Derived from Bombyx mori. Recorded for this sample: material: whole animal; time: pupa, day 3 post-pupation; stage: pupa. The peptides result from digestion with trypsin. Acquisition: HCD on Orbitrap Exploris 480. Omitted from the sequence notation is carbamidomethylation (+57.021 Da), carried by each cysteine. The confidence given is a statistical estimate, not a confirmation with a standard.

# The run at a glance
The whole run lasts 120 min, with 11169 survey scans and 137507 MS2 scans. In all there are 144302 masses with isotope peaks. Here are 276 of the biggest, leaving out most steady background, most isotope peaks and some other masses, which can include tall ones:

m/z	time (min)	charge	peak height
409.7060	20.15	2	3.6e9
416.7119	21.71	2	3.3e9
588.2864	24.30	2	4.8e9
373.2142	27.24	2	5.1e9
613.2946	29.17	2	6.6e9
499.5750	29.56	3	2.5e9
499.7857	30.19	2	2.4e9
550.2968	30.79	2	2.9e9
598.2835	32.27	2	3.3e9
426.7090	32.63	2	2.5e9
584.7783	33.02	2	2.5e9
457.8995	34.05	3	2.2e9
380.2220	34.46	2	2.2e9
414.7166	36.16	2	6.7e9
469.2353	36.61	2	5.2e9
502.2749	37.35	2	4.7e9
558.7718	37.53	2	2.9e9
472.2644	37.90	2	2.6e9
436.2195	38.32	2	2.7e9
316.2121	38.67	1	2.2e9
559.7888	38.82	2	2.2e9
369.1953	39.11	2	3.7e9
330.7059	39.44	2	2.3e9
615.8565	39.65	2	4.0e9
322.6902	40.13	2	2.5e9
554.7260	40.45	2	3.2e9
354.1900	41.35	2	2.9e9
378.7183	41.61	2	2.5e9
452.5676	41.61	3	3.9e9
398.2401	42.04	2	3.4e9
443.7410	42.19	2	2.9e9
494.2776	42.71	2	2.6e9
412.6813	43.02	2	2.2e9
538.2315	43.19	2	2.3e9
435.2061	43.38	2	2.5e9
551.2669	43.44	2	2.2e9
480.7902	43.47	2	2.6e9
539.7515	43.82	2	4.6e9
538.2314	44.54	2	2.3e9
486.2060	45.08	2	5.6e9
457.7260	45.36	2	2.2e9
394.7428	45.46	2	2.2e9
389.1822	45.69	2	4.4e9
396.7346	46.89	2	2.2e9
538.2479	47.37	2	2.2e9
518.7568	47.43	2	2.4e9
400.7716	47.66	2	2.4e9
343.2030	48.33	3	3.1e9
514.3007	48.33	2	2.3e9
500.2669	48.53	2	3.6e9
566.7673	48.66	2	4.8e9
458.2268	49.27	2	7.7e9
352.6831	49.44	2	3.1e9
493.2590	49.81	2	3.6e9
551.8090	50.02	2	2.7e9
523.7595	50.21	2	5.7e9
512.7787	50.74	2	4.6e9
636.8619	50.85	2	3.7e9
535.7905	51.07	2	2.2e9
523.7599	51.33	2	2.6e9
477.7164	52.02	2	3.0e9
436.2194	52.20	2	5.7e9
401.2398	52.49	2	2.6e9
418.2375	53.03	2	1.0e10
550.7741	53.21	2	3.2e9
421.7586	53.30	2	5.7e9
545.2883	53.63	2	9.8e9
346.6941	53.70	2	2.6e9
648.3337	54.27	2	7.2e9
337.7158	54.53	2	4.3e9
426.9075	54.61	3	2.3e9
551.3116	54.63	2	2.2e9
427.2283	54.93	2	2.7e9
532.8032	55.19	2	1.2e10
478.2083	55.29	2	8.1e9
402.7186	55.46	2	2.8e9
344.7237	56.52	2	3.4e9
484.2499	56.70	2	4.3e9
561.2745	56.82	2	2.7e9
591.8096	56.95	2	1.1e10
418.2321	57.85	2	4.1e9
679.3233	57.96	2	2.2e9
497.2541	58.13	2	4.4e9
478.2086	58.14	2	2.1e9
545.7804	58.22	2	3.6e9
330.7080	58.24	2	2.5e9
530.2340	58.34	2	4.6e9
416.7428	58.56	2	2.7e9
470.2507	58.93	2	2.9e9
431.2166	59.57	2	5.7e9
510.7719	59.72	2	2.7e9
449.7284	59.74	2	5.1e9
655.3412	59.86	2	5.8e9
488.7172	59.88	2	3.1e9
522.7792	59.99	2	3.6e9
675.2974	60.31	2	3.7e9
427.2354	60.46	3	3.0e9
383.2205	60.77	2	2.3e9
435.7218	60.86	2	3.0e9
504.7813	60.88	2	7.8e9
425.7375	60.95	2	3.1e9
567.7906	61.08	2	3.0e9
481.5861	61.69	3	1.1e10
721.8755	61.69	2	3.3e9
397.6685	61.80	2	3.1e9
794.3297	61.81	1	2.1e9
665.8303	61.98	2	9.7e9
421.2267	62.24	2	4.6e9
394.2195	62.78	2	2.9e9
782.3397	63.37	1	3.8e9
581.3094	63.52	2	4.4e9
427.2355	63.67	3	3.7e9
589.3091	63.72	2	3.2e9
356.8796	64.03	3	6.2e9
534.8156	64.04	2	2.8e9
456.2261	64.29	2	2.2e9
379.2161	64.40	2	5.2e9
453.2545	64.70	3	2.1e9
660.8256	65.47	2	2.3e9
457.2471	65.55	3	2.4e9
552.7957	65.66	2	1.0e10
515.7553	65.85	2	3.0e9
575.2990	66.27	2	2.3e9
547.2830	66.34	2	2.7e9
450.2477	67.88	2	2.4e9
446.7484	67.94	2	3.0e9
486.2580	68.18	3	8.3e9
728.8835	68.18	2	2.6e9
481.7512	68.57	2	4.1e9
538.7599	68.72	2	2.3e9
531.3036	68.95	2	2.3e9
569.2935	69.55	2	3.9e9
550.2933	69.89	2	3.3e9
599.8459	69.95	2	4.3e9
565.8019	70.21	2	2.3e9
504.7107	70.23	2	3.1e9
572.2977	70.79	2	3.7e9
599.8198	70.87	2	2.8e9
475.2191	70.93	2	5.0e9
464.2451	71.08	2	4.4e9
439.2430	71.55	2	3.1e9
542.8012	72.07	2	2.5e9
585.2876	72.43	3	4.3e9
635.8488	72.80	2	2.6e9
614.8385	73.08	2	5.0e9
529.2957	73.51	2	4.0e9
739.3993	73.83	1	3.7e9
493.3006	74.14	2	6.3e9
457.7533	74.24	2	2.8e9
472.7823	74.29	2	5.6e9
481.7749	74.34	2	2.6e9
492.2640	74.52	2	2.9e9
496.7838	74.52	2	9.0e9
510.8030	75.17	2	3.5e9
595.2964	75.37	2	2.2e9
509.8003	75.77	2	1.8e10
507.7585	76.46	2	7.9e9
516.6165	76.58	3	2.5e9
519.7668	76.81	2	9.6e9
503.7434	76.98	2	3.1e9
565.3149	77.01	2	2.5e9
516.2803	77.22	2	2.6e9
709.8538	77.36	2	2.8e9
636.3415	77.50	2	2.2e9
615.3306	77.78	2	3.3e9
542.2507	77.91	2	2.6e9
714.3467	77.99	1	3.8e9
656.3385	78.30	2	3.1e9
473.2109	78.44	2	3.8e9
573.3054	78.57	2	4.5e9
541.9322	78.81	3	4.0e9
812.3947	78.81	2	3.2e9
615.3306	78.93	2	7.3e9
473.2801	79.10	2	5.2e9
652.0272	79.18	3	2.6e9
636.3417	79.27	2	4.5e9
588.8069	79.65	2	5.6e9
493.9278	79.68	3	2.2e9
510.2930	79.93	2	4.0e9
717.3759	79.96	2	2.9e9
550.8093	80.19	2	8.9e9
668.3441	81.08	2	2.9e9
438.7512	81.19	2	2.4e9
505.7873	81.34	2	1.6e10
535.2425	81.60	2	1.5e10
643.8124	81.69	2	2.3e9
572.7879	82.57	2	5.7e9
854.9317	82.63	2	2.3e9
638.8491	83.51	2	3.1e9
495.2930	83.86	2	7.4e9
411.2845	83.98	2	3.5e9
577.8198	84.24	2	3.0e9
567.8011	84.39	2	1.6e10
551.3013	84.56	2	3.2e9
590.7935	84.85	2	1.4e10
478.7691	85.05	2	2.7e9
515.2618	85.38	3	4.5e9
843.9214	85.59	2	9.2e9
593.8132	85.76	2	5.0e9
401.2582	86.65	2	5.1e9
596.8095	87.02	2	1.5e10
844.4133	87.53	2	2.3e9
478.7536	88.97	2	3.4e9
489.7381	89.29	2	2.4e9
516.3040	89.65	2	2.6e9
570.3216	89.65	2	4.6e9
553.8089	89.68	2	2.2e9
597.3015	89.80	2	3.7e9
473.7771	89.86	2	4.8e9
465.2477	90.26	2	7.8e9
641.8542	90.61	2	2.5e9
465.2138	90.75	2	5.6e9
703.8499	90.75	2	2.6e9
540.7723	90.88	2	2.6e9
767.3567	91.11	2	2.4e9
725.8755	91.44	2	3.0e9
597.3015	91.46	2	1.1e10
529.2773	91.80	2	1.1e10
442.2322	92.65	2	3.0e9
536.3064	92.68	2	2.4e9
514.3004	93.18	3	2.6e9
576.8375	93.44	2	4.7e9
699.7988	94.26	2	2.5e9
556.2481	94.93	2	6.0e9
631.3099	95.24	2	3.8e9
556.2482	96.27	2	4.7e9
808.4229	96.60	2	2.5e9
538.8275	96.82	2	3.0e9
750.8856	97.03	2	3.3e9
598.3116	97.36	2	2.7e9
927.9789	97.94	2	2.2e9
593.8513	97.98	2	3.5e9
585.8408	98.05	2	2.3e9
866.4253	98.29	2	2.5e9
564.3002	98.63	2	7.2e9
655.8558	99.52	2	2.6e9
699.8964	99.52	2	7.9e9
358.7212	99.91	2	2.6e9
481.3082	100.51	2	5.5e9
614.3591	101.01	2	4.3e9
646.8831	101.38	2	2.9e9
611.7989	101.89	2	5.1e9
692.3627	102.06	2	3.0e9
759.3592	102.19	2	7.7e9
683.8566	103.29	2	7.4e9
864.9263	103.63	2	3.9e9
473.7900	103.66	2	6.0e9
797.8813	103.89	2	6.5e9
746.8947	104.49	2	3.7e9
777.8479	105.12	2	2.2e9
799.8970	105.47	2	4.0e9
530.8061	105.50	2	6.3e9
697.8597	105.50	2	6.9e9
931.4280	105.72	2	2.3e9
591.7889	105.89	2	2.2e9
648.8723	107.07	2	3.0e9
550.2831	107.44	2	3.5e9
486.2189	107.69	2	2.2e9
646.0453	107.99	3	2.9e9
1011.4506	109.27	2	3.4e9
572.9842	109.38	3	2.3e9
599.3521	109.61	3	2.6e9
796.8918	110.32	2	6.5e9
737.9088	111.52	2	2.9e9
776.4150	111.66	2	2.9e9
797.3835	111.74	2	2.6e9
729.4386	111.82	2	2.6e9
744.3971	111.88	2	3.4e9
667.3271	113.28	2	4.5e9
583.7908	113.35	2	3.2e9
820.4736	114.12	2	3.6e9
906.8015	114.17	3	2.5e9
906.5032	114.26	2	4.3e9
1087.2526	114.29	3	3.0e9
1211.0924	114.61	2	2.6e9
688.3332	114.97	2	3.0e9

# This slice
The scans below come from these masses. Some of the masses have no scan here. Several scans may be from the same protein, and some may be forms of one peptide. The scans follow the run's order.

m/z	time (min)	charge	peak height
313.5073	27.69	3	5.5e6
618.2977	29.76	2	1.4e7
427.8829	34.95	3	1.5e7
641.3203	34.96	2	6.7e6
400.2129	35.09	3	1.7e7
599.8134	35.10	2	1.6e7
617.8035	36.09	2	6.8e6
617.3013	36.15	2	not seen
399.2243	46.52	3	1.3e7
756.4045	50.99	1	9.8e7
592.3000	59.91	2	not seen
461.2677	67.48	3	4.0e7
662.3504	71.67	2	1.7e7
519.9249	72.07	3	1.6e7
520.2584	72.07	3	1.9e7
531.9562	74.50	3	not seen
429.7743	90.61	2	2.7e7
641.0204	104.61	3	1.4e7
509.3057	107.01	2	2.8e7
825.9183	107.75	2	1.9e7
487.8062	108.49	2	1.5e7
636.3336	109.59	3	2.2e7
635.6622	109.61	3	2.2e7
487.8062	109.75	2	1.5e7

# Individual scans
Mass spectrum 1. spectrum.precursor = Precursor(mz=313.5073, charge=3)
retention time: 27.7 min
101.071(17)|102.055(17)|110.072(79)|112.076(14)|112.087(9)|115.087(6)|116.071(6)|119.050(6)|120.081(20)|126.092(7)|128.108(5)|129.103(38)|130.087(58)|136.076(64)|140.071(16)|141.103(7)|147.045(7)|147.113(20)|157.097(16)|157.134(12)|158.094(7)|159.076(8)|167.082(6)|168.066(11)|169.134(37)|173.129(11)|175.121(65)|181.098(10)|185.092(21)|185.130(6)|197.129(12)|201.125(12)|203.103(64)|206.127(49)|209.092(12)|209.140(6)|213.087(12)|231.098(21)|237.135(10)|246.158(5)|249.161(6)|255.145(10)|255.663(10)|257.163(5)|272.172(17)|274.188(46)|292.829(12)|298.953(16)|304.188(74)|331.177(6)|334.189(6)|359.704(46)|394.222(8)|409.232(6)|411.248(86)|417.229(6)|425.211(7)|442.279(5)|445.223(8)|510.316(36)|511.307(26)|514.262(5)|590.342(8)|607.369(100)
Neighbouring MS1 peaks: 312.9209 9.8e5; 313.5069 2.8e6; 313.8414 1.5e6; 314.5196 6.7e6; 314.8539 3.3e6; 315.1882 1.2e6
Fragment annotation:
- 102.06: imm(E)
- 110.07: imm(H)
- 112.09: imm(R-NH3)
- 158.09: y1-NH3
- 169.13: int PV-CO
- 175.12: y1
- 185.09: b2-H2O
- 197.13: int PV
- 203.10: b2
- 206.13: y3++
- 209.14: int VH-CO
- 213.09: int TE-H2O
- 231.10: int TE
- 237.14: int VH
- 255.66: y4++
- 257.16: y2-NH3
- 274.19: y2
- 304.19: y5++
- 334.19: int PVH
- 359.70: y6-H2O++
- 394.22: y3-NH3
- 411.25: y3
- 510.32: y4
- 590.34: y5-NH3
- 607.37: y5
Hits: {"TTEPVHVR": "confident"}

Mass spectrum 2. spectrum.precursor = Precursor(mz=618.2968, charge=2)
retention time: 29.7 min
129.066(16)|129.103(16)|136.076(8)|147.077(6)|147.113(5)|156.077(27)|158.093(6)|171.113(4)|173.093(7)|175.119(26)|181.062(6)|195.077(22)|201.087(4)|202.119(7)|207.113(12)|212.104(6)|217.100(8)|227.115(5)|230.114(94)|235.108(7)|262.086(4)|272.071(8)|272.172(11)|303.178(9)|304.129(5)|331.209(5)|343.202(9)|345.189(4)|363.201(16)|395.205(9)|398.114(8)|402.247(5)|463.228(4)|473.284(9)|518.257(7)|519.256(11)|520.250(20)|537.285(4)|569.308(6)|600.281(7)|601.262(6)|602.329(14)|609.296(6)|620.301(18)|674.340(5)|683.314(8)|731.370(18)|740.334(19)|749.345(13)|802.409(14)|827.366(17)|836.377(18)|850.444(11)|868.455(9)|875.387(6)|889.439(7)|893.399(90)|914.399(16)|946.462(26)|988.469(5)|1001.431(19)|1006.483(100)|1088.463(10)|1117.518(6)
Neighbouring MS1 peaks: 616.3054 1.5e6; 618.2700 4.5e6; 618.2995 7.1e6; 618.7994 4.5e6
Fragment annotation:
- 129.07: int AG
- 158.09: y1-NH3
- 171.11: int LG
- 173.09: int EA-CO
- 175.12: y1
- 201.09: int EA
- 202.12: a2
- 212.10: b2-H2O
- 230.11: b2
- 303.18: y3
- 343.20: b3
- 519.26: y5
- 609.30: precursor-H2O++
- 620.30: y6
- 749.35: y7
- 836.38: y8
- 875.39: y9-H2O
- 893.40: y9
- 988.47: y10-H2O
- 1006.48: y10
- 1117.52: y11-NH3
Hits: {"TQLGSETSEAGR": "confident"}
Likely also present: ECGSAEEAAGVR/2 at m/z 618.27, with y3 331.21, y4 402.25, y5 473.28, y6 602.33, y7 731.37, y8 802.41, y9 889.44, y10 946.46

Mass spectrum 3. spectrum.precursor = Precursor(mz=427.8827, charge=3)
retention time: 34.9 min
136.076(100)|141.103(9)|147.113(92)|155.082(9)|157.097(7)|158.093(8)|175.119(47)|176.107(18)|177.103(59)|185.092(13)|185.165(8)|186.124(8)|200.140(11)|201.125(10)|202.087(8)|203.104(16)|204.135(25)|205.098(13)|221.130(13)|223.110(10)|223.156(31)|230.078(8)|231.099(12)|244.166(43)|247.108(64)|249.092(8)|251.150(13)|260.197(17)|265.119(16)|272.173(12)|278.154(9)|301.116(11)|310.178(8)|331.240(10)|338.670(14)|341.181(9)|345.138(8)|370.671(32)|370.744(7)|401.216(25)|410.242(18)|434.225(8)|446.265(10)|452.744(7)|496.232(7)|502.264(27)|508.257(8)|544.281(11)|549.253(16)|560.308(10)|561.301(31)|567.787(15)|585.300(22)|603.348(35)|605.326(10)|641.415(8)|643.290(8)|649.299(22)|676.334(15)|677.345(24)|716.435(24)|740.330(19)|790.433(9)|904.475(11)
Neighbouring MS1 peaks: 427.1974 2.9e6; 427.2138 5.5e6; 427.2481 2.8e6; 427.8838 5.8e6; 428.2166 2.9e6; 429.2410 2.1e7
Fragment annotation:
- 147.11: y1
- 186.12: y2-H2O
- 204.14: y2
- 221.13: a2
- 434.23: y4
- 452.74: y8++
- 508.26: y9-H2O++
- 549.25: y5
- 567.79: y10++
- 677.35: y6
- 790.43: y7
- 904.48: y8
Hits: {"FTENLKDTEGK": "confident"}

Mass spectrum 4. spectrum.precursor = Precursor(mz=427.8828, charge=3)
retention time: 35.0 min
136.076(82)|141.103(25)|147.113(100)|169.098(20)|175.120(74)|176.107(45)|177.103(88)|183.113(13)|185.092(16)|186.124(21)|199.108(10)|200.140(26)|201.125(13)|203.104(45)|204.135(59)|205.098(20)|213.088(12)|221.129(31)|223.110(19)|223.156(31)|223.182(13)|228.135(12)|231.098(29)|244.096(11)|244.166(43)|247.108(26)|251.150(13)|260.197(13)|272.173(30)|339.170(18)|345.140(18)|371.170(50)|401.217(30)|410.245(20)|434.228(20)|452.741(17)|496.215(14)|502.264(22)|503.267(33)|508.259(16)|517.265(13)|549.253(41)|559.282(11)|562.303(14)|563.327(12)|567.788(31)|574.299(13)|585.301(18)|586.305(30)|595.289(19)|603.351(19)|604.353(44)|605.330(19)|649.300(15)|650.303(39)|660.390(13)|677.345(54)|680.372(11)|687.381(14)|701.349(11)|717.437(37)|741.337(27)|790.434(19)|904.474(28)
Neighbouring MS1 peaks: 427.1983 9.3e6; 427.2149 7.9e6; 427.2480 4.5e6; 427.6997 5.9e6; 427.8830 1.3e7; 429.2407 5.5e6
Same precursor as scan 3 and at about the same time. The peaks in common include scan 3's y2, y4, y5, y6, y7, y8, y8++ and y10++.
Fragment annotation:
- 147.11: y1
- 186.12: y2-H2O
- 204.14: y2
- 221.13: a2
- 345.14: int TEN
- 434.23: y4
- 452.74: y8++
- 508.26: y9-H2O++
- 517.27: y9++
- 549.25: y5
- 567.79: y10++
- 677.35: y6
- 790.43: y7
- 904.47: y8
Hits: {"FTENLKDTEGK": "confident"}

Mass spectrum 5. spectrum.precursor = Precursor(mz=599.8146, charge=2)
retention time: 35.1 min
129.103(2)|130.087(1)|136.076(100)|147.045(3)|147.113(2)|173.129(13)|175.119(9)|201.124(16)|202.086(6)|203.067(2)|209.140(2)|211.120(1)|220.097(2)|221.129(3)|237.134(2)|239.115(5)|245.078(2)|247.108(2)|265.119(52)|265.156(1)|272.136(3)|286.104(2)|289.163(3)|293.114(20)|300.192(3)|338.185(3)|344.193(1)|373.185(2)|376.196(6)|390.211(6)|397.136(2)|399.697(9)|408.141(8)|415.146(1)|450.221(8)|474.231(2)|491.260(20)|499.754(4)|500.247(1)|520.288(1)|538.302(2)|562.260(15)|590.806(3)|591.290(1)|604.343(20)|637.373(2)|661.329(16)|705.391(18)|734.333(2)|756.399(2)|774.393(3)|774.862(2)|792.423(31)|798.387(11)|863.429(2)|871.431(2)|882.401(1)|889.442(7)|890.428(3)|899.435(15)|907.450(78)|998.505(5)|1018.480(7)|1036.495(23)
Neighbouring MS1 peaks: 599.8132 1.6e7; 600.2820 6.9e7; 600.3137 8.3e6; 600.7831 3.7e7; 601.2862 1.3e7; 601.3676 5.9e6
Fragment annotation:
- 173.13: a2
- 175.12: y1
- 201.12: b2
- 300.19: b3
- 338.19: int VTH
- 376.20: y3
- 399.70: y7++
- 450.22: y8++
- 499.75: y9++
- 520.29: b5-H2O
- 538.30: b5
- 562.26: y5
- 590.81: precursor-H2O++
- 637.37: b6
- 661.33: y6
- 798.39: y7
- 882.40: y8-NH3
- 899.44: y8
- 998.51: y9
Hits: {"SLVTHVADNSR": "confident"}
Likely also present: YEDSTLTTNR/2 at m/z 600.28, with y2 289.16, b2 293.11, y3 390.21, b3 408.14, y4 491.26, y5 604.34, y6 705.39, y7 792.42, y8 907.45, y9 1036.50

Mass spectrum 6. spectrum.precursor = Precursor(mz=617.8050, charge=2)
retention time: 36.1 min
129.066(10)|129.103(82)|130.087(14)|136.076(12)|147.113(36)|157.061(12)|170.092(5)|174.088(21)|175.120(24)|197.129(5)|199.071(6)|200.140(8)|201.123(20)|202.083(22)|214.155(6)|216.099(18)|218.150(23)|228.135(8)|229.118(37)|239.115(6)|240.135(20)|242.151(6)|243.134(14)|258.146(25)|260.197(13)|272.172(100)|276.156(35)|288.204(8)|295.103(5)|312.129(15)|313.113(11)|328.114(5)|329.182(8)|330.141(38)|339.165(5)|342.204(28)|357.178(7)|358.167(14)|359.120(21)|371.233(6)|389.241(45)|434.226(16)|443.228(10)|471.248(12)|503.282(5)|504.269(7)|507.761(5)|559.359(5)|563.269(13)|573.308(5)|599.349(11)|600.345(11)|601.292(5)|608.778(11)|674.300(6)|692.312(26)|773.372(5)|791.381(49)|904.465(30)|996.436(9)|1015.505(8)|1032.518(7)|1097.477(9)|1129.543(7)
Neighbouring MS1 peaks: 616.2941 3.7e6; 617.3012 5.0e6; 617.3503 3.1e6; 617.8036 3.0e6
Fragment annotation:
- 174.09: a2
- 200.14: y2-H2O
- 201.12: y2-NH3
- 202.08: b2
- 218.15: y2
- 312.13: b3-H2O
- 313.11: b3-NH3
- 329.18: y3-H2O
- 330.14: b3
- 342.20: int IVE
- 434.23: y4
- 443.23: b4
- 471.25: int IVEE
- 507.76: y9-H2O++
- 563.27: y5
- 674.30: y6-H2O
- 692.31: y6
- 773.37: y7-H2O
- 791.38: y7
- 904.47: y8
- 1015.51: y9-NH3
- 1032.52: y9
Hits: {"NSQIVEESEKA as its M+1 isotope": "confident"}

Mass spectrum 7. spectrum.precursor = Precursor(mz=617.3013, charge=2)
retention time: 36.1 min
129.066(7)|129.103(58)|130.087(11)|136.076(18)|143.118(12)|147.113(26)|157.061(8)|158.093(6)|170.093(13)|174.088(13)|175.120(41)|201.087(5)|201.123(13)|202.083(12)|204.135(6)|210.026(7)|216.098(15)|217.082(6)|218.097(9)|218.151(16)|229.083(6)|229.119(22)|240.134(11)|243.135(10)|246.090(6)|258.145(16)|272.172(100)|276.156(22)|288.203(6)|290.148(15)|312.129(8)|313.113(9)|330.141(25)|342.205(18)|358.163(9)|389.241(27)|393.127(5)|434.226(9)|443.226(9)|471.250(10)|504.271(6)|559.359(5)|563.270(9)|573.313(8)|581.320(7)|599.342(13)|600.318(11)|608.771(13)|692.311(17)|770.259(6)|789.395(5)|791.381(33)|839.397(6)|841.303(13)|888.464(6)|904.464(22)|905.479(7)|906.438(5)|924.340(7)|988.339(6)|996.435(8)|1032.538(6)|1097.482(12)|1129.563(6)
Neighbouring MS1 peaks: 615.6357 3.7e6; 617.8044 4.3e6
Fragment annotation:
- 174.09: a2
- 201.12: y2-NH3
- 202.08: b2
- 218.15: y2
- 312.13: b3-H2O
- 313.11: b3-NH3
- 330.14: b3
- 342.21: int IVE
- 358.16: int VEE
- 434.23: y4
- 443.23: b4
- 563.27: y5
- 692.31: y6
- 791.38: y7
- 904.46: y8
Hits: {"NSQIVEESEKA": "confident"}

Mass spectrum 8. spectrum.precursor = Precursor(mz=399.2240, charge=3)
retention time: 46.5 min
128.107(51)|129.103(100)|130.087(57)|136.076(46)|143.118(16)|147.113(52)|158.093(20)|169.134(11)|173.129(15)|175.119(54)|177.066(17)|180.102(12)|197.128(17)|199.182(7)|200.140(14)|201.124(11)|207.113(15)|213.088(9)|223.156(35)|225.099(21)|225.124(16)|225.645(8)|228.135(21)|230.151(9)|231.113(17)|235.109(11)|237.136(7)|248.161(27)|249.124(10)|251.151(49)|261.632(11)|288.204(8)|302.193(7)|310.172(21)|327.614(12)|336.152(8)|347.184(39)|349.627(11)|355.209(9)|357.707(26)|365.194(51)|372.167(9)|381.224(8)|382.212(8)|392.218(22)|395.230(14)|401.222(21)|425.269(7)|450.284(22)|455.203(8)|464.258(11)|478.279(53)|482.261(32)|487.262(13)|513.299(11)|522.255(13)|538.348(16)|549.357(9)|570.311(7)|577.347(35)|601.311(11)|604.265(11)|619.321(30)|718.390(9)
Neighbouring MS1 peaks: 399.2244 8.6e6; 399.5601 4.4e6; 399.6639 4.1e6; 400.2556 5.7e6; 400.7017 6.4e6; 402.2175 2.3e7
Fragment annotation:
- 129.10: y1-H2O
- 130.09: y1-NH3
- 147.11: y1
- 200.14: int LN-CO
- 207.11: int SF-CO
- 223.16: a2
- 225.10: int HS
- 228.14: int LN
- 230.15: y2-H2O
- 231.11: int FT-H2O
- 235.11: int SF
- 237.14: int VH
- 248.16: y2
- 249.12: int FT
- 251.15: b2
- 347.18: b3-H2O
- 357.71: b6++
- 365.19: b3
- 372.17: int HSF
- 392.22: b7-H2O++
- 395.23: y3
- 401.22: b7++
- 450.28: a4
- 478.28: b4
- 482.26: y4
- 577.35: b5
- 601.31: y5-H2O
- 619.32: y5
- 718.39: y6
Hits: {"HLNIVHSFTK": "confident"}

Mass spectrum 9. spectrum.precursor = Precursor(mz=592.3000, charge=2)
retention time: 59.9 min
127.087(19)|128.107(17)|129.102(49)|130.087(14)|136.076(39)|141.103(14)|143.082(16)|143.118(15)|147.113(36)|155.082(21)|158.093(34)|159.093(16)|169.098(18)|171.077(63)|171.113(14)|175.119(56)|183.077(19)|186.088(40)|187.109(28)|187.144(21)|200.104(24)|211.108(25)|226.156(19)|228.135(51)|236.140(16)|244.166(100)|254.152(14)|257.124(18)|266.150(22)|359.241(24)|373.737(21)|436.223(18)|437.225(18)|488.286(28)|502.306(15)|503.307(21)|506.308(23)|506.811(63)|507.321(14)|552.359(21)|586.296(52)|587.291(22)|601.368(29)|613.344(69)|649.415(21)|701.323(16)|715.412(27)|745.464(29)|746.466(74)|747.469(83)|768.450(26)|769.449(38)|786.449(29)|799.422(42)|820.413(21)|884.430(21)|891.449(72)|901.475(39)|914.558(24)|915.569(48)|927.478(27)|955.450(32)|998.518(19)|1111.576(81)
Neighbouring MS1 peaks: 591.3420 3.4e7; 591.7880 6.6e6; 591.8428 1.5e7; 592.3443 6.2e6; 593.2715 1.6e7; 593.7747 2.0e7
Fragment annotation:
- 158.09: a2
- 159.09: imm(W)
- 175.12: y1
- 186.09: b2
- 257.12: b3
- 613.34: y5
- 799.42: y6
- 927.48: y7
- 998.52: y8
Hits: {"NAAQWPNLNR": "leaning"}

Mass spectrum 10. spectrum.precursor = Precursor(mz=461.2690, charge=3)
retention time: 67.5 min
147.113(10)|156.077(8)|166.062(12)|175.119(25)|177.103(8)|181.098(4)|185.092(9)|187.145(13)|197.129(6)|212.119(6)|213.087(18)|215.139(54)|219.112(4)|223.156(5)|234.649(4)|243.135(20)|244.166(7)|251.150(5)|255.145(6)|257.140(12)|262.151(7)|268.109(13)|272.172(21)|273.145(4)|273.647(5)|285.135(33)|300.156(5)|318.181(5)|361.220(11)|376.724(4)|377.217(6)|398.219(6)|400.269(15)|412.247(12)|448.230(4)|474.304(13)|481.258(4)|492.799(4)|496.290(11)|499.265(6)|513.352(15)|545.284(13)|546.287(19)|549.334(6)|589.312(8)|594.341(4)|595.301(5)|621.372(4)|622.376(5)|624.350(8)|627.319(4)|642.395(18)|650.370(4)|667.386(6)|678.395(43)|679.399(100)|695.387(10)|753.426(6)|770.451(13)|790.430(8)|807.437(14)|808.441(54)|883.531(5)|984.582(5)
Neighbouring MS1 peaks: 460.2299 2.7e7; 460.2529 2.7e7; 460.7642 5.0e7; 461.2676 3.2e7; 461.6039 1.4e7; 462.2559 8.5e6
Fragment annotation:
- 175.12: y1
- 255.15: y2-NH3
- 257.14: a2
- 272.17: y2
- 285.14: b2
- 376.72: y6-H2O++
- 377.22: y6-NH3++
- 398.22: b3
- 400.27: y3
- 412.25: y10+++
- 481.26: b4-H2O
- 492.80: y8++
- 499.27: b4
- 513.35: y4
- 549.33: y9++
- 594.34: b5-H2O
- 642.40: y5
- 753.43: y6-NH3
- 770.45: y6
- 883.53: y7
- 984.58: y8
Hits: {"FHLTLQEIKPR": "confident"}
Likely also present: IEGFIVSR/2 at m/z 460.76, with b2 243.14, y2 262.15, b3 300.16, y3 361.22, y4 474.30, y5 621.37, y6 678.40, y7 807.44

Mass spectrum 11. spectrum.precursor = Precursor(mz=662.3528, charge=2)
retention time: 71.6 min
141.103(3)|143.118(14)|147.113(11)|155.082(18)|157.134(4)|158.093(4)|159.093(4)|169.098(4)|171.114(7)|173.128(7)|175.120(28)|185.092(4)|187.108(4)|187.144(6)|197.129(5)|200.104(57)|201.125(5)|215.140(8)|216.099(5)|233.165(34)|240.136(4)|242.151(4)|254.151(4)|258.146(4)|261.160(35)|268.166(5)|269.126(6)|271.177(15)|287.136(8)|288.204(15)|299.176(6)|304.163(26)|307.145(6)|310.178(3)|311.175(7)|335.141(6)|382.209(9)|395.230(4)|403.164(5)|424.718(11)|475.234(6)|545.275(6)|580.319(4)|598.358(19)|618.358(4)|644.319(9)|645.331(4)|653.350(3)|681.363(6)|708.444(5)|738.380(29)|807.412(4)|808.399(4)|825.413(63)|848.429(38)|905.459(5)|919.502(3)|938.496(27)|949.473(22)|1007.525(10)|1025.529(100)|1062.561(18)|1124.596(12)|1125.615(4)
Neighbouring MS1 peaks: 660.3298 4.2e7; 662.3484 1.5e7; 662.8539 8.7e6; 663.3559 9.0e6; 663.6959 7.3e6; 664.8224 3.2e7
Fragment annotation:
- 143.12: int AV-CO
- 158.09: y1-NH3
- 169.10: int VS-H2O
- 171.11: int AV
- 173.13: int SL-CO
- 175.12: y1
- 187.11: int VS
- 200.10: b3
- 201.13: int SL
- 240.14: int AVS-H2O
- 242.15: int AAV
- 258.15: int AVS
- 271.18: y2-NH3
- 288.20: y2
- 299.18: b4
- 653.35: precursor-H2O++
- 681.36: y5
- 738.38: y6
- 825.41: y7
- 938.50: y8
- 1007.53: y9-H2O
- 1025.53: y9
- 1124.60: y10
Hits: {"GAAVSLSGTYELR": "confident"}

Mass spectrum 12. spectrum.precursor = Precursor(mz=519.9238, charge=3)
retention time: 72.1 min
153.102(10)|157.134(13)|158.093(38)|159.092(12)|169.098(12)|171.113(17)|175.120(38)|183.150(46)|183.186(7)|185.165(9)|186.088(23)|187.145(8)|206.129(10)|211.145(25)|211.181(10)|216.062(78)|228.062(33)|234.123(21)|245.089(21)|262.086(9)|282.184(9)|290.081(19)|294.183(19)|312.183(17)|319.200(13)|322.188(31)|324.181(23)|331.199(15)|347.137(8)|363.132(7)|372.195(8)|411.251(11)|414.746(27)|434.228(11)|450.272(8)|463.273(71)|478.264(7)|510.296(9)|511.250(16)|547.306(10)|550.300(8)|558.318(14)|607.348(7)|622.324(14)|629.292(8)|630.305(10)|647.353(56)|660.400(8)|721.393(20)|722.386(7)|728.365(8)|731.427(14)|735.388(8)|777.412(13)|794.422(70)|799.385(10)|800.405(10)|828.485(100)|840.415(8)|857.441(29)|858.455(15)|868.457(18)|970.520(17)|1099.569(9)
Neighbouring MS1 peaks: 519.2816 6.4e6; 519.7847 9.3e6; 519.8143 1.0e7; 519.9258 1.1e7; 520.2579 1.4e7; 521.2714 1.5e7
Fragment annotation:
- 158.09: a2
- 175.12: y1
- 186.09: b2
- 206.13: y3++
- 312.18: y2
- 411.25: y3
- 558.32: y4
- 630.31: y10++
- 840.42: y7-NH3
- 857.44: y7
- 970.52: y8
- 1099.57: y9
Hits: {"NAICELGNQFVHR": "confident"}
Likely also present: LPPALLDTAK/2 at m/z 519.81, with b2 211.15, y3 319.20, y4 434.23, y6 660.40, y8 828.49

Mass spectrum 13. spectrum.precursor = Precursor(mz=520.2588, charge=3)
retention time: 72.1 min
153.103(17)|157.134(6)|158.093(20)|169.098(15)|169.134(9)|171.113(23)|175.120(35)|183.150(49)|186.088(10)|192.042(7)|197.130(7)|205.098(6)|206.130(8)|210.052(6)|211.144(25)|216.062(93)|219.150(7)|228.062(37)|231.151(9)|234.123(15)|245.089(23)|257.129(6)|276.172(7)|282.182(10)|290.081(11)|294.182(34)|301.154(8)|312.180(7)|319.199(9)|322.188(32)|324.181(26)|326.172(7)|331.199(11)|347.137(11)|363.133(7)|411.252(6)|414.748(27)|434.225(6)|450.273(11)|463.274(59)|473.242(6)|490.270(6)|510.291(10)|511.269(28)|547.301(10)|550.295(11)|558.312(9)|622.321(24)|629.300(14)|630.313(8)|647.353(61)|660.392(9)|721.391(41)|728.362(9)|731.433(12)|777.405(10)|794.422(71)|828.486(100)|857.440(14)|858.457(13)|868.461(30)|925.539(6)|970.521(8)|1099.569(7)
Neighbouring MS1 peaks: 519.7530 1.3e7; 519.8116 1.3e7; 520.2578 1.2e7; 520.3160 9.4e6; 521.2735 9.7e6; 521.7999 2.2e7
Fragment annotation:
- 158.09: a2
- 175.12: y1
- 186.09: b2
- 206.13: y3++
- 312.18: y2
- 411.25: y3
- 550.30: y9++
- 558.31: y4
- 630.31: y10++
- 857.44: y7
- 970.52: y8
- 1099.57: y9
Hits: {"NAICELGNQFVHR as its M+1 isotope": "fairly confident"}

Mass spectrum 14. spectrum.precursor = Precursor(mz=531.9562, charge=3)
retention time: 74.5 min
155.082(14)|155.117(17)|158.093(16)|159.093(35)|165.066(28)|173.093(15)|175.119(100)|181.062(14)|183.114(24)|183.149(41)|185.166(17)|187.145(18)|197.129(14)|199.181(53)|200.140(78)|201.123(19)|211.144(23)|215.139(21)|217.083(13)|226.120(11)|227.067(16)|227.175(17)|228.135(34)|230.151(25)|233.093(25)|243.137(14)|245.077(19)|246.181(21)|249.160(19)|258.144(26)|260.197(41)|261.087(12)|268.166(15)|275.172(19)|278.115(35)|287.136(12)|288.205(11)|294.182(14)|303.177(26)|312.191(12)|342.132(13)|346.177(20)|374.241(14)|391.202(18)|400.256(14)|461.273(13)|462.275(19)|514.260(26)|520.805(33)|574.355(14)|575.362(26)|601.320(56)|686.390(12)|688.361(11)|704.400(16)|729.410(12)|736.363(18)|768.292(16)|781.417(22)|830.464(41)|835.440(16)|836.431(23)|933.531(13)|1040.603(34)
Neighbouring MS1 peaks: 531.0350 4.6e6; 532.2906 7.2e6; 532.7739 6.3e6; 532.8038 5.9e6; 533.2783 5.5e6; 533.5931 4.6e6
Fragment annotation:
- 260.20: y2
- 261.09: b2-NH3
- 278.12: b2
- 391.20: b3
- 520.81: y9++
- 601.32: y5
- 729.41: y6
- 830.46: y7
- 1040.60: y9
Hits: {"YNLYPITKPEDLK": "confident"}

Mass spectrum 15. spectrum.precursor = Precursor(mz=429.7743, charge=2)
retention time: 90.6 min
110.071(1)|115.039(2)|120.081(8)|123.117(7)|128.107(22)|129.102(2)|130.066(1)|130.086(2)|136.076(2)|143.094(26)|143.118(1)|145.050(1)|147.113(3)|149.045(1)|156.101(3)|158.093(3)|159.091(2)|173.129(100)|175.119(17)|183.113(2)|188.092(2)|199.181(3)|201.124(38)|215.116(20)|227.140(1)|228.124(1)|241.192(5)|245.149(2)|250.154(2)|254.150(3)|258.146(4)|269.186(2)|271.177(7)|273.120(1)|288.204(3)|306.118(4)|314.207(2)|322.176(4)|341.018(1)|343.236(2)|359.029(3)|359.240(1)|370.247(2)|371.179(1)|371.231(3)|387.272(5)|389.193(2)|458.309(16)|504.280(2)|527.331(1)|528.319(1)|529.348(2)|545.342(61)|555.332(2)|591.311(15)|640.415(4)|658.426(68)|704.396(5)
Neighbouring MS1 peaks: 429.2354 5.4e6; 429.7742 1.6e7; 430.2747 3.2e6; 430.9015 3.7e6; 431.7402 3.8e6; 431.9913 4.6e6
Fragment annotation:
- 158.09: y1-NH3
- 173.13: a2
- 175.12: y1
- 183.11: b2-H2O
- 201.12: b2
- 258.15: int SAV
- 271.18: y2-NH3
- 288.20: y2
- 314.21: b3
- 370.25: y3-NH3
- 371.23: int LSAV
- 387.27: y3
- 458.31: y4
- 527.33: y5-H2O
- 528.32: y5-NH3
- 545.34: y5
- 640.42: y6-H2O
- 658.43: y6
Hits: {"SLLSAVLR": "confident"}

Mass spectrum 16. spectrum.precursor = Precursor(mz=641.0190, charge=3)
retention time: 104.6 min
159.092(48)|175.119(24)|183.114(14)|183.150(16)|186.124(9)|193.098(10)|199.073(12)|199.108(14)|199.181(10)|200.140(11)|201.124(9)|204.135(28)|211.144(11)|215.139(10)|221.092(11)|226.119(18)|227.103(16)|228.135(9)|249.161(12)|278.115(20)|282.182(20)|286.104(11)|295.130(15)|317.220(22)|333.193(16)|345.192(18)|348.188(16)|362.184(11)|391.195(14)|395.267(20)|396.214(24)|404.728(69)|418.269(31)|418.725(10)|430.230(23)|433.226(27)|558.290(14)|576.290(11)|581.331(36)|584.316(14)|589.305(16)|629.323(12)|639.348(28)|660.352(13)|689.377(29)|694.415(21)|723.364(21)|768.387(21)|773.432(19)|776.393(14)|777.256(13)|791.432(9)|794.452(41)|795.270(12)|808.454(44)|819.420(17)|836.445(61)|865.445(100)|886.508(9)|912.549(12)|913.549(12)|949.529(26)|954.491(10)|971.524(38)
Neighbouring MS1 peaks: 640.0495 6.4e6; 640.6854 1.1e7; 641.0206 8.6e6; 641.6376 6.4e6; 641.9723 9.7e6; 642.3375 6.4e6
Fragment annotation:
- 183.15: a2
- 186.12: y2-H2O
- 201.12: y4-NH3++
- 204.14: y2
- 211.14: b2
- 317.22: y3
- 345.19: b6++
- 418.27: y4
- 418.73: b7++
- 576.29: int PLHNN
- 581.33: y5
- 689.38: b6
- 694.42: y6
- 723.36: int PLHNNF
- 791.43: y7-NH3
- 808.45: y7
- 819.42: b7-NH3
- 836.45: b7
- 949.53: b8
- 954.49: y8-NH3
- 971.52: y8
Hits: {"LPLHNNFIYNLYTLGK as its M+1 isotope": "confident"}

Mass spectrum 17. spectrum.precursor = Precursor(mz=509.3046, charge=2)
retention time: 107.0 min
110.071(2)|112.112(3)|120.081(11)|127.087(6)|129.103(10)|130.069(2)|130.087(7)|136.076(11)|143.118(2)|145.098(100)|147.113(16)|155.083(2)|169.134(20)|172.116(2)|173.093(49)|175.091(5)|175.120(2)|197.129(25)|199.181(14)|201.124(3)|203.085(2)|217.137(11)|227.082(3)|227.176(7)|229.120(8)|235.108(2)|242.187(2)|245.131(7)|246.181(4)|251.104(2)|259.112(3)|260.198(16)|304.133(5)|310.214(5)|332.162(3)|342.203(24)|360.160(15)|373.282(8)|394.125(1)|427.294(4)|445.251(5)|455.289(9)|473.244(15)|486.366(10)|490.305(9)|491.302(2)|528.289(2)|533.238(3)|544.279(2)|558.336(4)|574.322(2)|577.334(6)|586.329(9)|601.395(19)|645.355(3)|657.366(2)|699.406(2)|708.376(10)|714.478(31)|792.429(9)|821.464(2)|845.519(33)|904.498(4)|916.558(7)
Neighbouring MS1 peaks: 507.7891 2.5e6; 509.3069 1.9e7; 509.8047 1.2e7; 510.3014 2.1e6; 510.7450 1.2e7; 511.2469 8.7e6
Fragment annotation:
- 129.10: y1-H2O
- 130.09: y1-NH3
- 145.10: a2
- 147.11: y1
- 155.08: b2-H2O
- 173.09: b2
- 175.09: int AM-CO
- 199.18: int LL-CO
- 201.12: int LD-CO
- 203.09: int AM
- 217.14: int ML-CO
- 227.18: int LL
- 229.12: int LD
- 242.19: y2-H2O
- 245.13: int ML
- 260.20: y2
- 304.13: b3
- 342.20: int LDL
- 360.16: int MLD
- 373.28: y3
- 455.29: int LDLL
- 473.24: int MLDL
- 486.37: y4
- 601.40: y5
- 714.48: y6
- 845.52: y7
- 916.56: y8
Hits: {"TAMLDLLLK": "confident"}

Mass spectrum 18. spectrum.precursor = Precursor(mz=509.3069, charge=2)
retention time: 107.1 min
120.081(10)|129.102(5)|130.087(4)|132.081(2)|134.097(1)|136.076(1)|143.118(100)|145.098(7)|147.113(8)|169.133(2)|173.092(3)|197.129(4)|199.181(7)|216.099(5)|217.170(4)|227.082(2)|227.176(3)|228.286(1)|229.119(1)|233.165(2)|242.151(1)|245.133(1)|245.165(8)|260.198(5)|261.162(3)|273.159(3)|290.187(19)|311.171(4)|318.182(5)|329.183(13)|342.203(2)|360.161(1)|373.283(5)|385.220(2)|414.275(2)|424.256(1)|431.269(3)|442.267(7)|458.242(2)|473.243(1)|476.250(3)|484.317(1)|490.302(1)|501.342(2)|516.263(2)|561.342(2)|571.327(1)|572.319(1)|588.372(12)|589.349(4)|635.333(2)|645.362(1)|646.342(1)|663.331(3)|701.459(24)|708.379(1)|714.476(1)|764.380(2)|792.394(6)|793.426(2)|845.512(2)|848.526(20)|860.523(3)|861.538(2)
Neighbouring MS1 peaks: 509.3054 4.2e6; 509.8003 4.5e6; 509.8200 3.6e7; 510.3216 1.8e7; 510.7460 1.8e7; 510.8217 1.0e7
The same precursor as scan 17 and at about the same time. Recurring here: scan 17's b2, y1, y2, y3, y6 and y7.
Fragment annotation:
- 129.10: y1-H2O
- 130.09: y1-NH3
- 145.10: a2
- 147.11: y1
- 173.09: b2
- 260.20: y2
- 373.28: y3
- 714.48: y6
- 845.51: y7
Hits: {"TAMLDLLLK": "fairly confident"}

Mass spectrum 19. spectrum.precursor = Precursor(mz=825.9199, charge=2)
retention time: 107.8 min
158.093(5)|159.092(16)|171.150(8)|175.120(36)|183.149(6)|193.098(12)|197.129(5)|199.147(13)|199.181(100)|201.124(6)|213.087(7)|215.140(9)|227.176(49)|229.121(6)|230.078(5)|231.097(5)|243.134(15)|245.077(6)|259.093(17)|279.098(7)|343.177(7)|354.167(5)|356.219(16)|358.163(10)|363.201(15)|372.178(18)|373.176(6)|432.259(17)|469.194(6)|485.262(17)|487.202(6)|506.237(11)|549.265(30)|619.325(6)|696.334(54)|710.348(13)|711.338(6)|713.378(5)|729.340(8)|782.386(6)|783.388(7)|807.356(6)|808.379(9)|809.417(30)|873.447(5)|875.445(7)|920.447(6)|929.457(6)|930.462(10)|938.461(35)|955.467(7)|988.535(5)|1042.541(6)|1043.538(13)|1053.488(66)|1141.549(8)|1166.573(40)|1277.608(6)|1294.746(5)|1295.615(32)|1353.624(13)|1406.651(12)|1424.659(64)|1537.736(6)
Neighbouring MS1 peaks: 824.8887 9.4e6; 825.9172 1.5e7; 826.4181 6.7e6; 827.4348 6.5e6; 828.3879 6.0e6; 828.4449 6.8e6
Fragment annotation:
- 158.09: y1-NH3
- 175.12: y1
- 199.18: a2
- 201.12: int LD-CO
- 215.14: int IE-CO
- 227.18: b2
- 229.12: int LD
- 231.10: int EE-CO
- 243.13: int IE
- 245.08: int DE
- 259.09: int EE
- 354.17: int IEE-H2O
- 356.22: b3
- 358.16: int ELD
- 363.20: y3
- 372.18: int IEE
- 485.26: b4
- 487.20: int EELD
- 549.27: y5
- 696.33: y6
- 713.38: b6
- 809.42: y7
- 920.45: y8-H2O
- 938.46: y8
- 1053.49: y9
- 1166.57: y10
- 1277.61: y11-H2O
- 1295.62: y11
- 1406.65: y12-H2O
- 1424.66: y12
- 1537.74: y13
Hits: {"IIEELDEIFGESTR": "confident"}

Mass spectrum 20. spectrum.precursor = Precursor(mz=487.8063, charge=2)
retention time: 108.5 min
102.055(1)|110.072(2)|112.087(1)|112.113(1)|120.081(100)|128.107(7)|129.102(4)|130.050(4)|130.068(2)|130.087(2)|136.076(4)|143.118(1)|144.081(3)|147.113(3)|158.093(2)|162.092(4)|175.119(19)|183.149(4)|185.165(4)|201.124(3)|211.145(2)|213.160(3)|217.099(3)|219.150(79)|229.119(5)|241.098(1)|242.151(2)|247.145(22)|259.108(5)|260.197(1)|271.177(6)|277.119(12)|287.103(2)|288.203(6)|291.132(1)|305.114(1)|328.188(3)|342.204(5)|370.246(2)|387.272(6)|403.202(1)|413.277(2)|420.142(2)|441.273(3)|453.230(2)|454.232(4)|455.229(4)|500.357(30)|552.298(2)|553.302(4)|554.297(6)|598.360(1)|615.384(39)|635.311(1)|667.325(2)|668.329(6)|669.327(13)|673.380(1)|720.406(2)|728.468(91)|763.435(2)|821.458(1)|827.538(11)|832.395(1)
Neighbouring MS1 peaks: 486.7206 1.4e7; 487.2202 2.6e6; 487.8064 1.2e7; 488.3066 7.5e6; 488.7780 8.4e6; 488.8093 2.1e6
Fragment annotation:
- 112.09: imm(R-NH3)
- 120.08: imm(F)
- 158.09: y1-NH3
- 175.12: y1
- 185.17: int VL-CO
- 201.12: int LD-CO
- 213.16: int VL
- 219.15: a2
- 229.12: int LD
- 247.15: b2
- 271.18: y2-NH3
- 288.20: y2
- 328.19: int VLD
- 342.20: int LDL
- 370.25: y3-NH3
- 387.27: y3
- 441.27: int VLDL
- 500.36: y4
- 598.36: y5-NH3
- 615.38: y5
- 728.47: y6
- 827.54: y7
Hits: {"FVLDLVLR": "confident"}

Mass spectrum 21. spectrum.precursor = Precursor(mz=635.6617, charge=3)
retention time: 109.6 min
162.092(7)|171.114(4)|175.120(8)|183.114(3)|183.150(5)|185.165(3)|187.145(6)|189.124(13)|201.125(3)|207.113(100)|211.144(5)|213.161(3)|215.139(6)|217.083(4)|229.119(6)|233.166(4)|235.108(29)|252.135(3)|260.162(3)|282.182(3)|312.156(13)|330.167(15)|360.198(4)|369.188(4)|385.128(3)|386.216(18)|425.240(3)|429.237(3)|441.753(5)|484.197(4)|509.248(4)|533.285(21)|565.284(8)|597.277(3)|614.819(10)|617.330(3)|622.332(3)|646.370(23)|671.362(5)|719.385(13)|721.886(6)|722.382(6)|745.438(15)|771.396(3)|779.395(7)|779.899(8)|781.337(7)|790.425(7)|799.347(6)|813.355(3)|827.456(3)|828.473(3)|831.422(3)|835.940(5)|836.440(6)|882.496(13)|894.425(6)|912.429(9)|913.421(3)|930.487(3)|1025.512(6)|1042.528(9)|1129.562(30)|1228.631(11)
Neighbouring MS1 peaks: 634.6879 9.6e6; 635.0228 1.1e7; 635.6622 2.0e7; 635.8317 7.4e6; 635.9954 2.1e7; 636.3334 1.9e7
Fragment annotation:
- 175.12: y1
- 185.17: int LV-CO
- 187.15: int TL-CO
- 201.13: int LD-CO
- 207.11: a2
- 213.16: int LV
- 215.14: int TL
- 217.08: int DT
- 229.12: int LD
- 235.11: b2
- 312.16: int LDT-H2O
- 330.17: int LDT
- 369.19: y3-NH3
- 385.13: int SCH
- 386.22: y3
- 429.24: int DTLV
- 441.75: y7++
- 484.20: int VSCH
- 533.29: y4
- 565.28: y9++
- 614.82: y10++
- 646.37: y5
- 671.36: y11++
- 721.89: y12++
- 722.38: y12++ 13C
- 745.44: y6
- 779.40: y13++
- 779.90: y13++ 13C
- 835.94: y14++
- 836.44: y14++ 13C
- 882.50: y7
- 1025.51: y8-NH3
- 1042.53: y8
- 1129.56: y9
- 1228.63: y10
Hits: {"SFLDTLVSCHVIFPNR": "confident"}

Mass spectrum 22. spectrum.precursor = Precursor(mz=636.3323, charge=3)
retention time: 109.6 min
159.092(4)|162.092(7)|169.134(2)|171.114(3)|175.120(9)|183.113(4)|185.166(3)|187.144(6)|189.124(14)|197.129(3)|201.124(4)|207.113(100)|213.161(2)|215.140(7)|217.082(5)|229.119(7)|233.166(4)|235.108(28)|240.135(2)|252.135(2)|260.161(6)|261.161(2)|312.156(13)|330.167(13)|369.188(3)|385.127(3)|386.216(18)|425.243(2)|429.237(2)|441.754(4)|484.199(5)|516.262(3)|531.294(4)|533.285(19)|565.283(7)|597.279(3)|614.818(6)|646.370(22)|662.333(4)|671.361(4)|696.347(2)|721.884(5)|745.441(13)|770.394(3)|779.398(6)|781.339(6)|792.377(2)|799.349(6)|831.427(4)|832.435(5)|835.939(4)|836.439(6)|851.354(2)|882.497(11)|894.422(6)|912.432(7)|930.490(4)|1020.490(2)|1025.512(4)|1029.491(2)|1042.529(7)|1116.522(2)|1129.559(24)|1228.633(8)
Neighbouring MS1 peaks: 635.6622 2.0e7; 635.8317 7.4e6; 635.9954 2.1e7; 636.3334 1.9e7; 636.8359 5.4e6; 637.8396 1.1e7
Fragment annotation:
- 175.12: y1
- 185.17: int LV-CO
- 187.14: int TL-CO
- 197.13: int TL-H2O
- 201.12: int LD-CO
- 207.11: a2
- 213.16: int LV
- 215.14: int TL
- 217.08: int DT
- 229.12: int LD
- 233.17: int FL-CO
- 235.11: b2
- 261.16: int FL
- 312.16: int LDT-H2O
- 330.17: int LDT
- 369.19: y3-NH3
- 385.13: int SCH
- 386.22: y3
- 429.24: int DTLV
- 441.75: y7++
- 484.20: int VSCH
- 516.26: y4-NH3
- 533.29: y4
- 565.28: y9++
- 614.82: y10++
- 646.37: y5
- 671.36: y11++
- 721.88: y12++
- 745.44: y6
- 770.39: y13-H2O++
- 779.40: y13++
- 835.94: y14++
- 836.44: y14++ 13C
- 882.50: y7
- 1042.53: y8
- 1129.56: y9
- 1228.63: y10
Hits: {"SFLDTLVSCHVIFPNR as its M+2 isotope": "confident"}

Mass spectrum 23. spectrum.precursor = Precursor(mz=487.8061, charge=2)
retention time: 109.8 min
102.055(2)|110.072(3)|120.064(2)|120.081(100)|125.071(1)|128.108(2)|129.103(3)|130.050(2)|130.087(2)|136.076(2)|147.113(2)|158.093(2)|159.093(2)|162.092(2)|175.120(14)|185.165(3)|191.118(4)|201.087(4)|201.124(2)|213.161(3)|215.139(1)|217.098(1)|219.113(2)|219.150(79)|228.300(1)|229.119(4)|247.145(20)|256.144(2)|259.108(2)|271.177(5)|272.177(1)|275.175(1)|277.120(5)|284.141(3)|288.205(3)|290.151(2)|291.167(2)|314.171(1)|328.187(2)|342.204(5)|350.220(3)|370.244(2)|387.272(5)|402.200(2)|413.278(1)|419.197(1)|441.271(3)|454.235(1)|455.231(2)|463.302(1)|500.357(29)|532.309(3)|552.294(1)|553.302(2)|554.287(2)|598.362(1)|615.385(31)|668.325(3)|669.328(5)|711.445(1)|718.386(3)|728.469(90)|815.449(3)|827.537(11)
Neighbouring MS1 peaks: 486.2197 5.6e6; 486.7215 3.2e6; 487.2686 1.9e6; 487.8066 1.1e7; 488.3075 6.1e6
The same precursor as scan 20. The peaks in common include that scan's b2, y1, y2, y3, y4, y5, y6 and y7.
Fragment annotation:
- 120.08: imm(F)
- 158.09: y1-NH3
- 175.12: y1
- 185.17: int VL-CO
- 201.12: int LD-CO
- 213.16: int VL
- 219.15: a2
- 229.12: int LD
- 247.15: b2
- 271.18: y2-NH3
- 288.21: y2
- 328.19: int VLD
- 342.20: int LDL
- 370.24: y3-NH3
- 387.27: y3
- 441.27: int VLDL
- 500.36: y4
- 598.36: y5-NH3
- 615.39: y5
- 711.45: y6-NH3
- 728.47: y6
- 827.54: y7
Hits: {"FVLDLVLR": "confident"}

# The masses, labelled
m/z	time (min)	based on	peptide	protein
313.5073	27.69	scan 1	TTEPVHVR	CYP4M9
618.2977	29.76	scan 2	TQLGSETSEAGR	CYP4M9
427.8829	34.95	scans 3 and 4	FTENLKDTEGK	CYP4M9
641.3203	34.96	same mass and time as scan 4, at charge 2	FTENLKDTEGK	CYP4M9
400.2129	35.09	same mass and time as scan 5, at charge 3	SLVTHVADNSR	Uncharacterized protein (A0A8R2AMU2)
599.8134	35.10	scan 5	SLVTHVADNSR	Uncharacterized protein (A0A8R2AMU2)
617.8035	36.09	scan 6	NSQIVEESEKA as its M+1 isotope	Uncharacterized protein (A0A8R2AMU2)
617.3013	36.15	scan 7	NSQIVEESEKA	Uncharacterized protein (A0A8R2AMU2)
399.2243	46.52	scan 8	HLNIVHSFTK	CYP4M9
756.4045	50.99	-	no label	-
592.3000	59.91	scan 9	NAAQWPNLNR (uncertain)	CYP4M9, if the peptide is right
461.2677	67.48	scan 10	FHLTLQEIKPR	Uncharacterized protein (A0A8R2AMU2)
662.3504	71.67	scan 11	GAAVSLSGTYELR	Uncharacterized protein (A0A8R2AMU2)
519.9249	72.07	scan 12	NAICELGNQFVHR	CYP4M9
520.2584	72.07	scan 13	NAICELGNQFVHR as its M+1 isotope	CYP4M9
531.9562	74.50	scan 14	YNLYPITKPEDLK	CYP4M9
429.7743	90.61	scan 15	SLLSAVLR	CYP4M9
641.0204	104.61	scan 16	LPLHNNFIYNLYTLGK as its M+1 isotope	CYP4M9
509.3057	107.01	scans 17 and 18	TAMLDLLLK	CYP4M9
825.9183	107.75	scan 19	IIEELDEIFGESTR	CYP4M9
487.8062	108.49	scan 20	FVLDLVLR	CYP4M9
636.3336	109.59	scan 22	SFLDTLVSCHVIFPNR as its M+2 isotope	Uncharacterized protein (A0A8R2AMU2)
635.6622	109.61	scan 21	SFLDTLVSCHVIFPNR	Uncharacterized protein (A0A8R2AMU2)
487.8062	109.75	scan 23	FVLDLVLR	CYP4M9

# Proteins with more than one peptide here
- Scans 1, 2, 3, 4, 8, 12, 13, 14, 15, 16, 17, 18, 19, 20 and 23: 11 peptides of Cytochrome P450 (CYP4M9, L0N790). These scans cover residues 151-161, 184-195, 199-211, 215-230, 234-243, 281-289, 337-350, 461-468 and 470-498 of its 505 residues. Scan 9 may belong here too.
- Scans 5, 6, 7, 10, 11, 21 and 22: 5 peptides of Uncharacterized protein (101743598, A0A8R2AMU2). These scans cover residues 47-62, 96-119 and 126-147 of its 147 residues.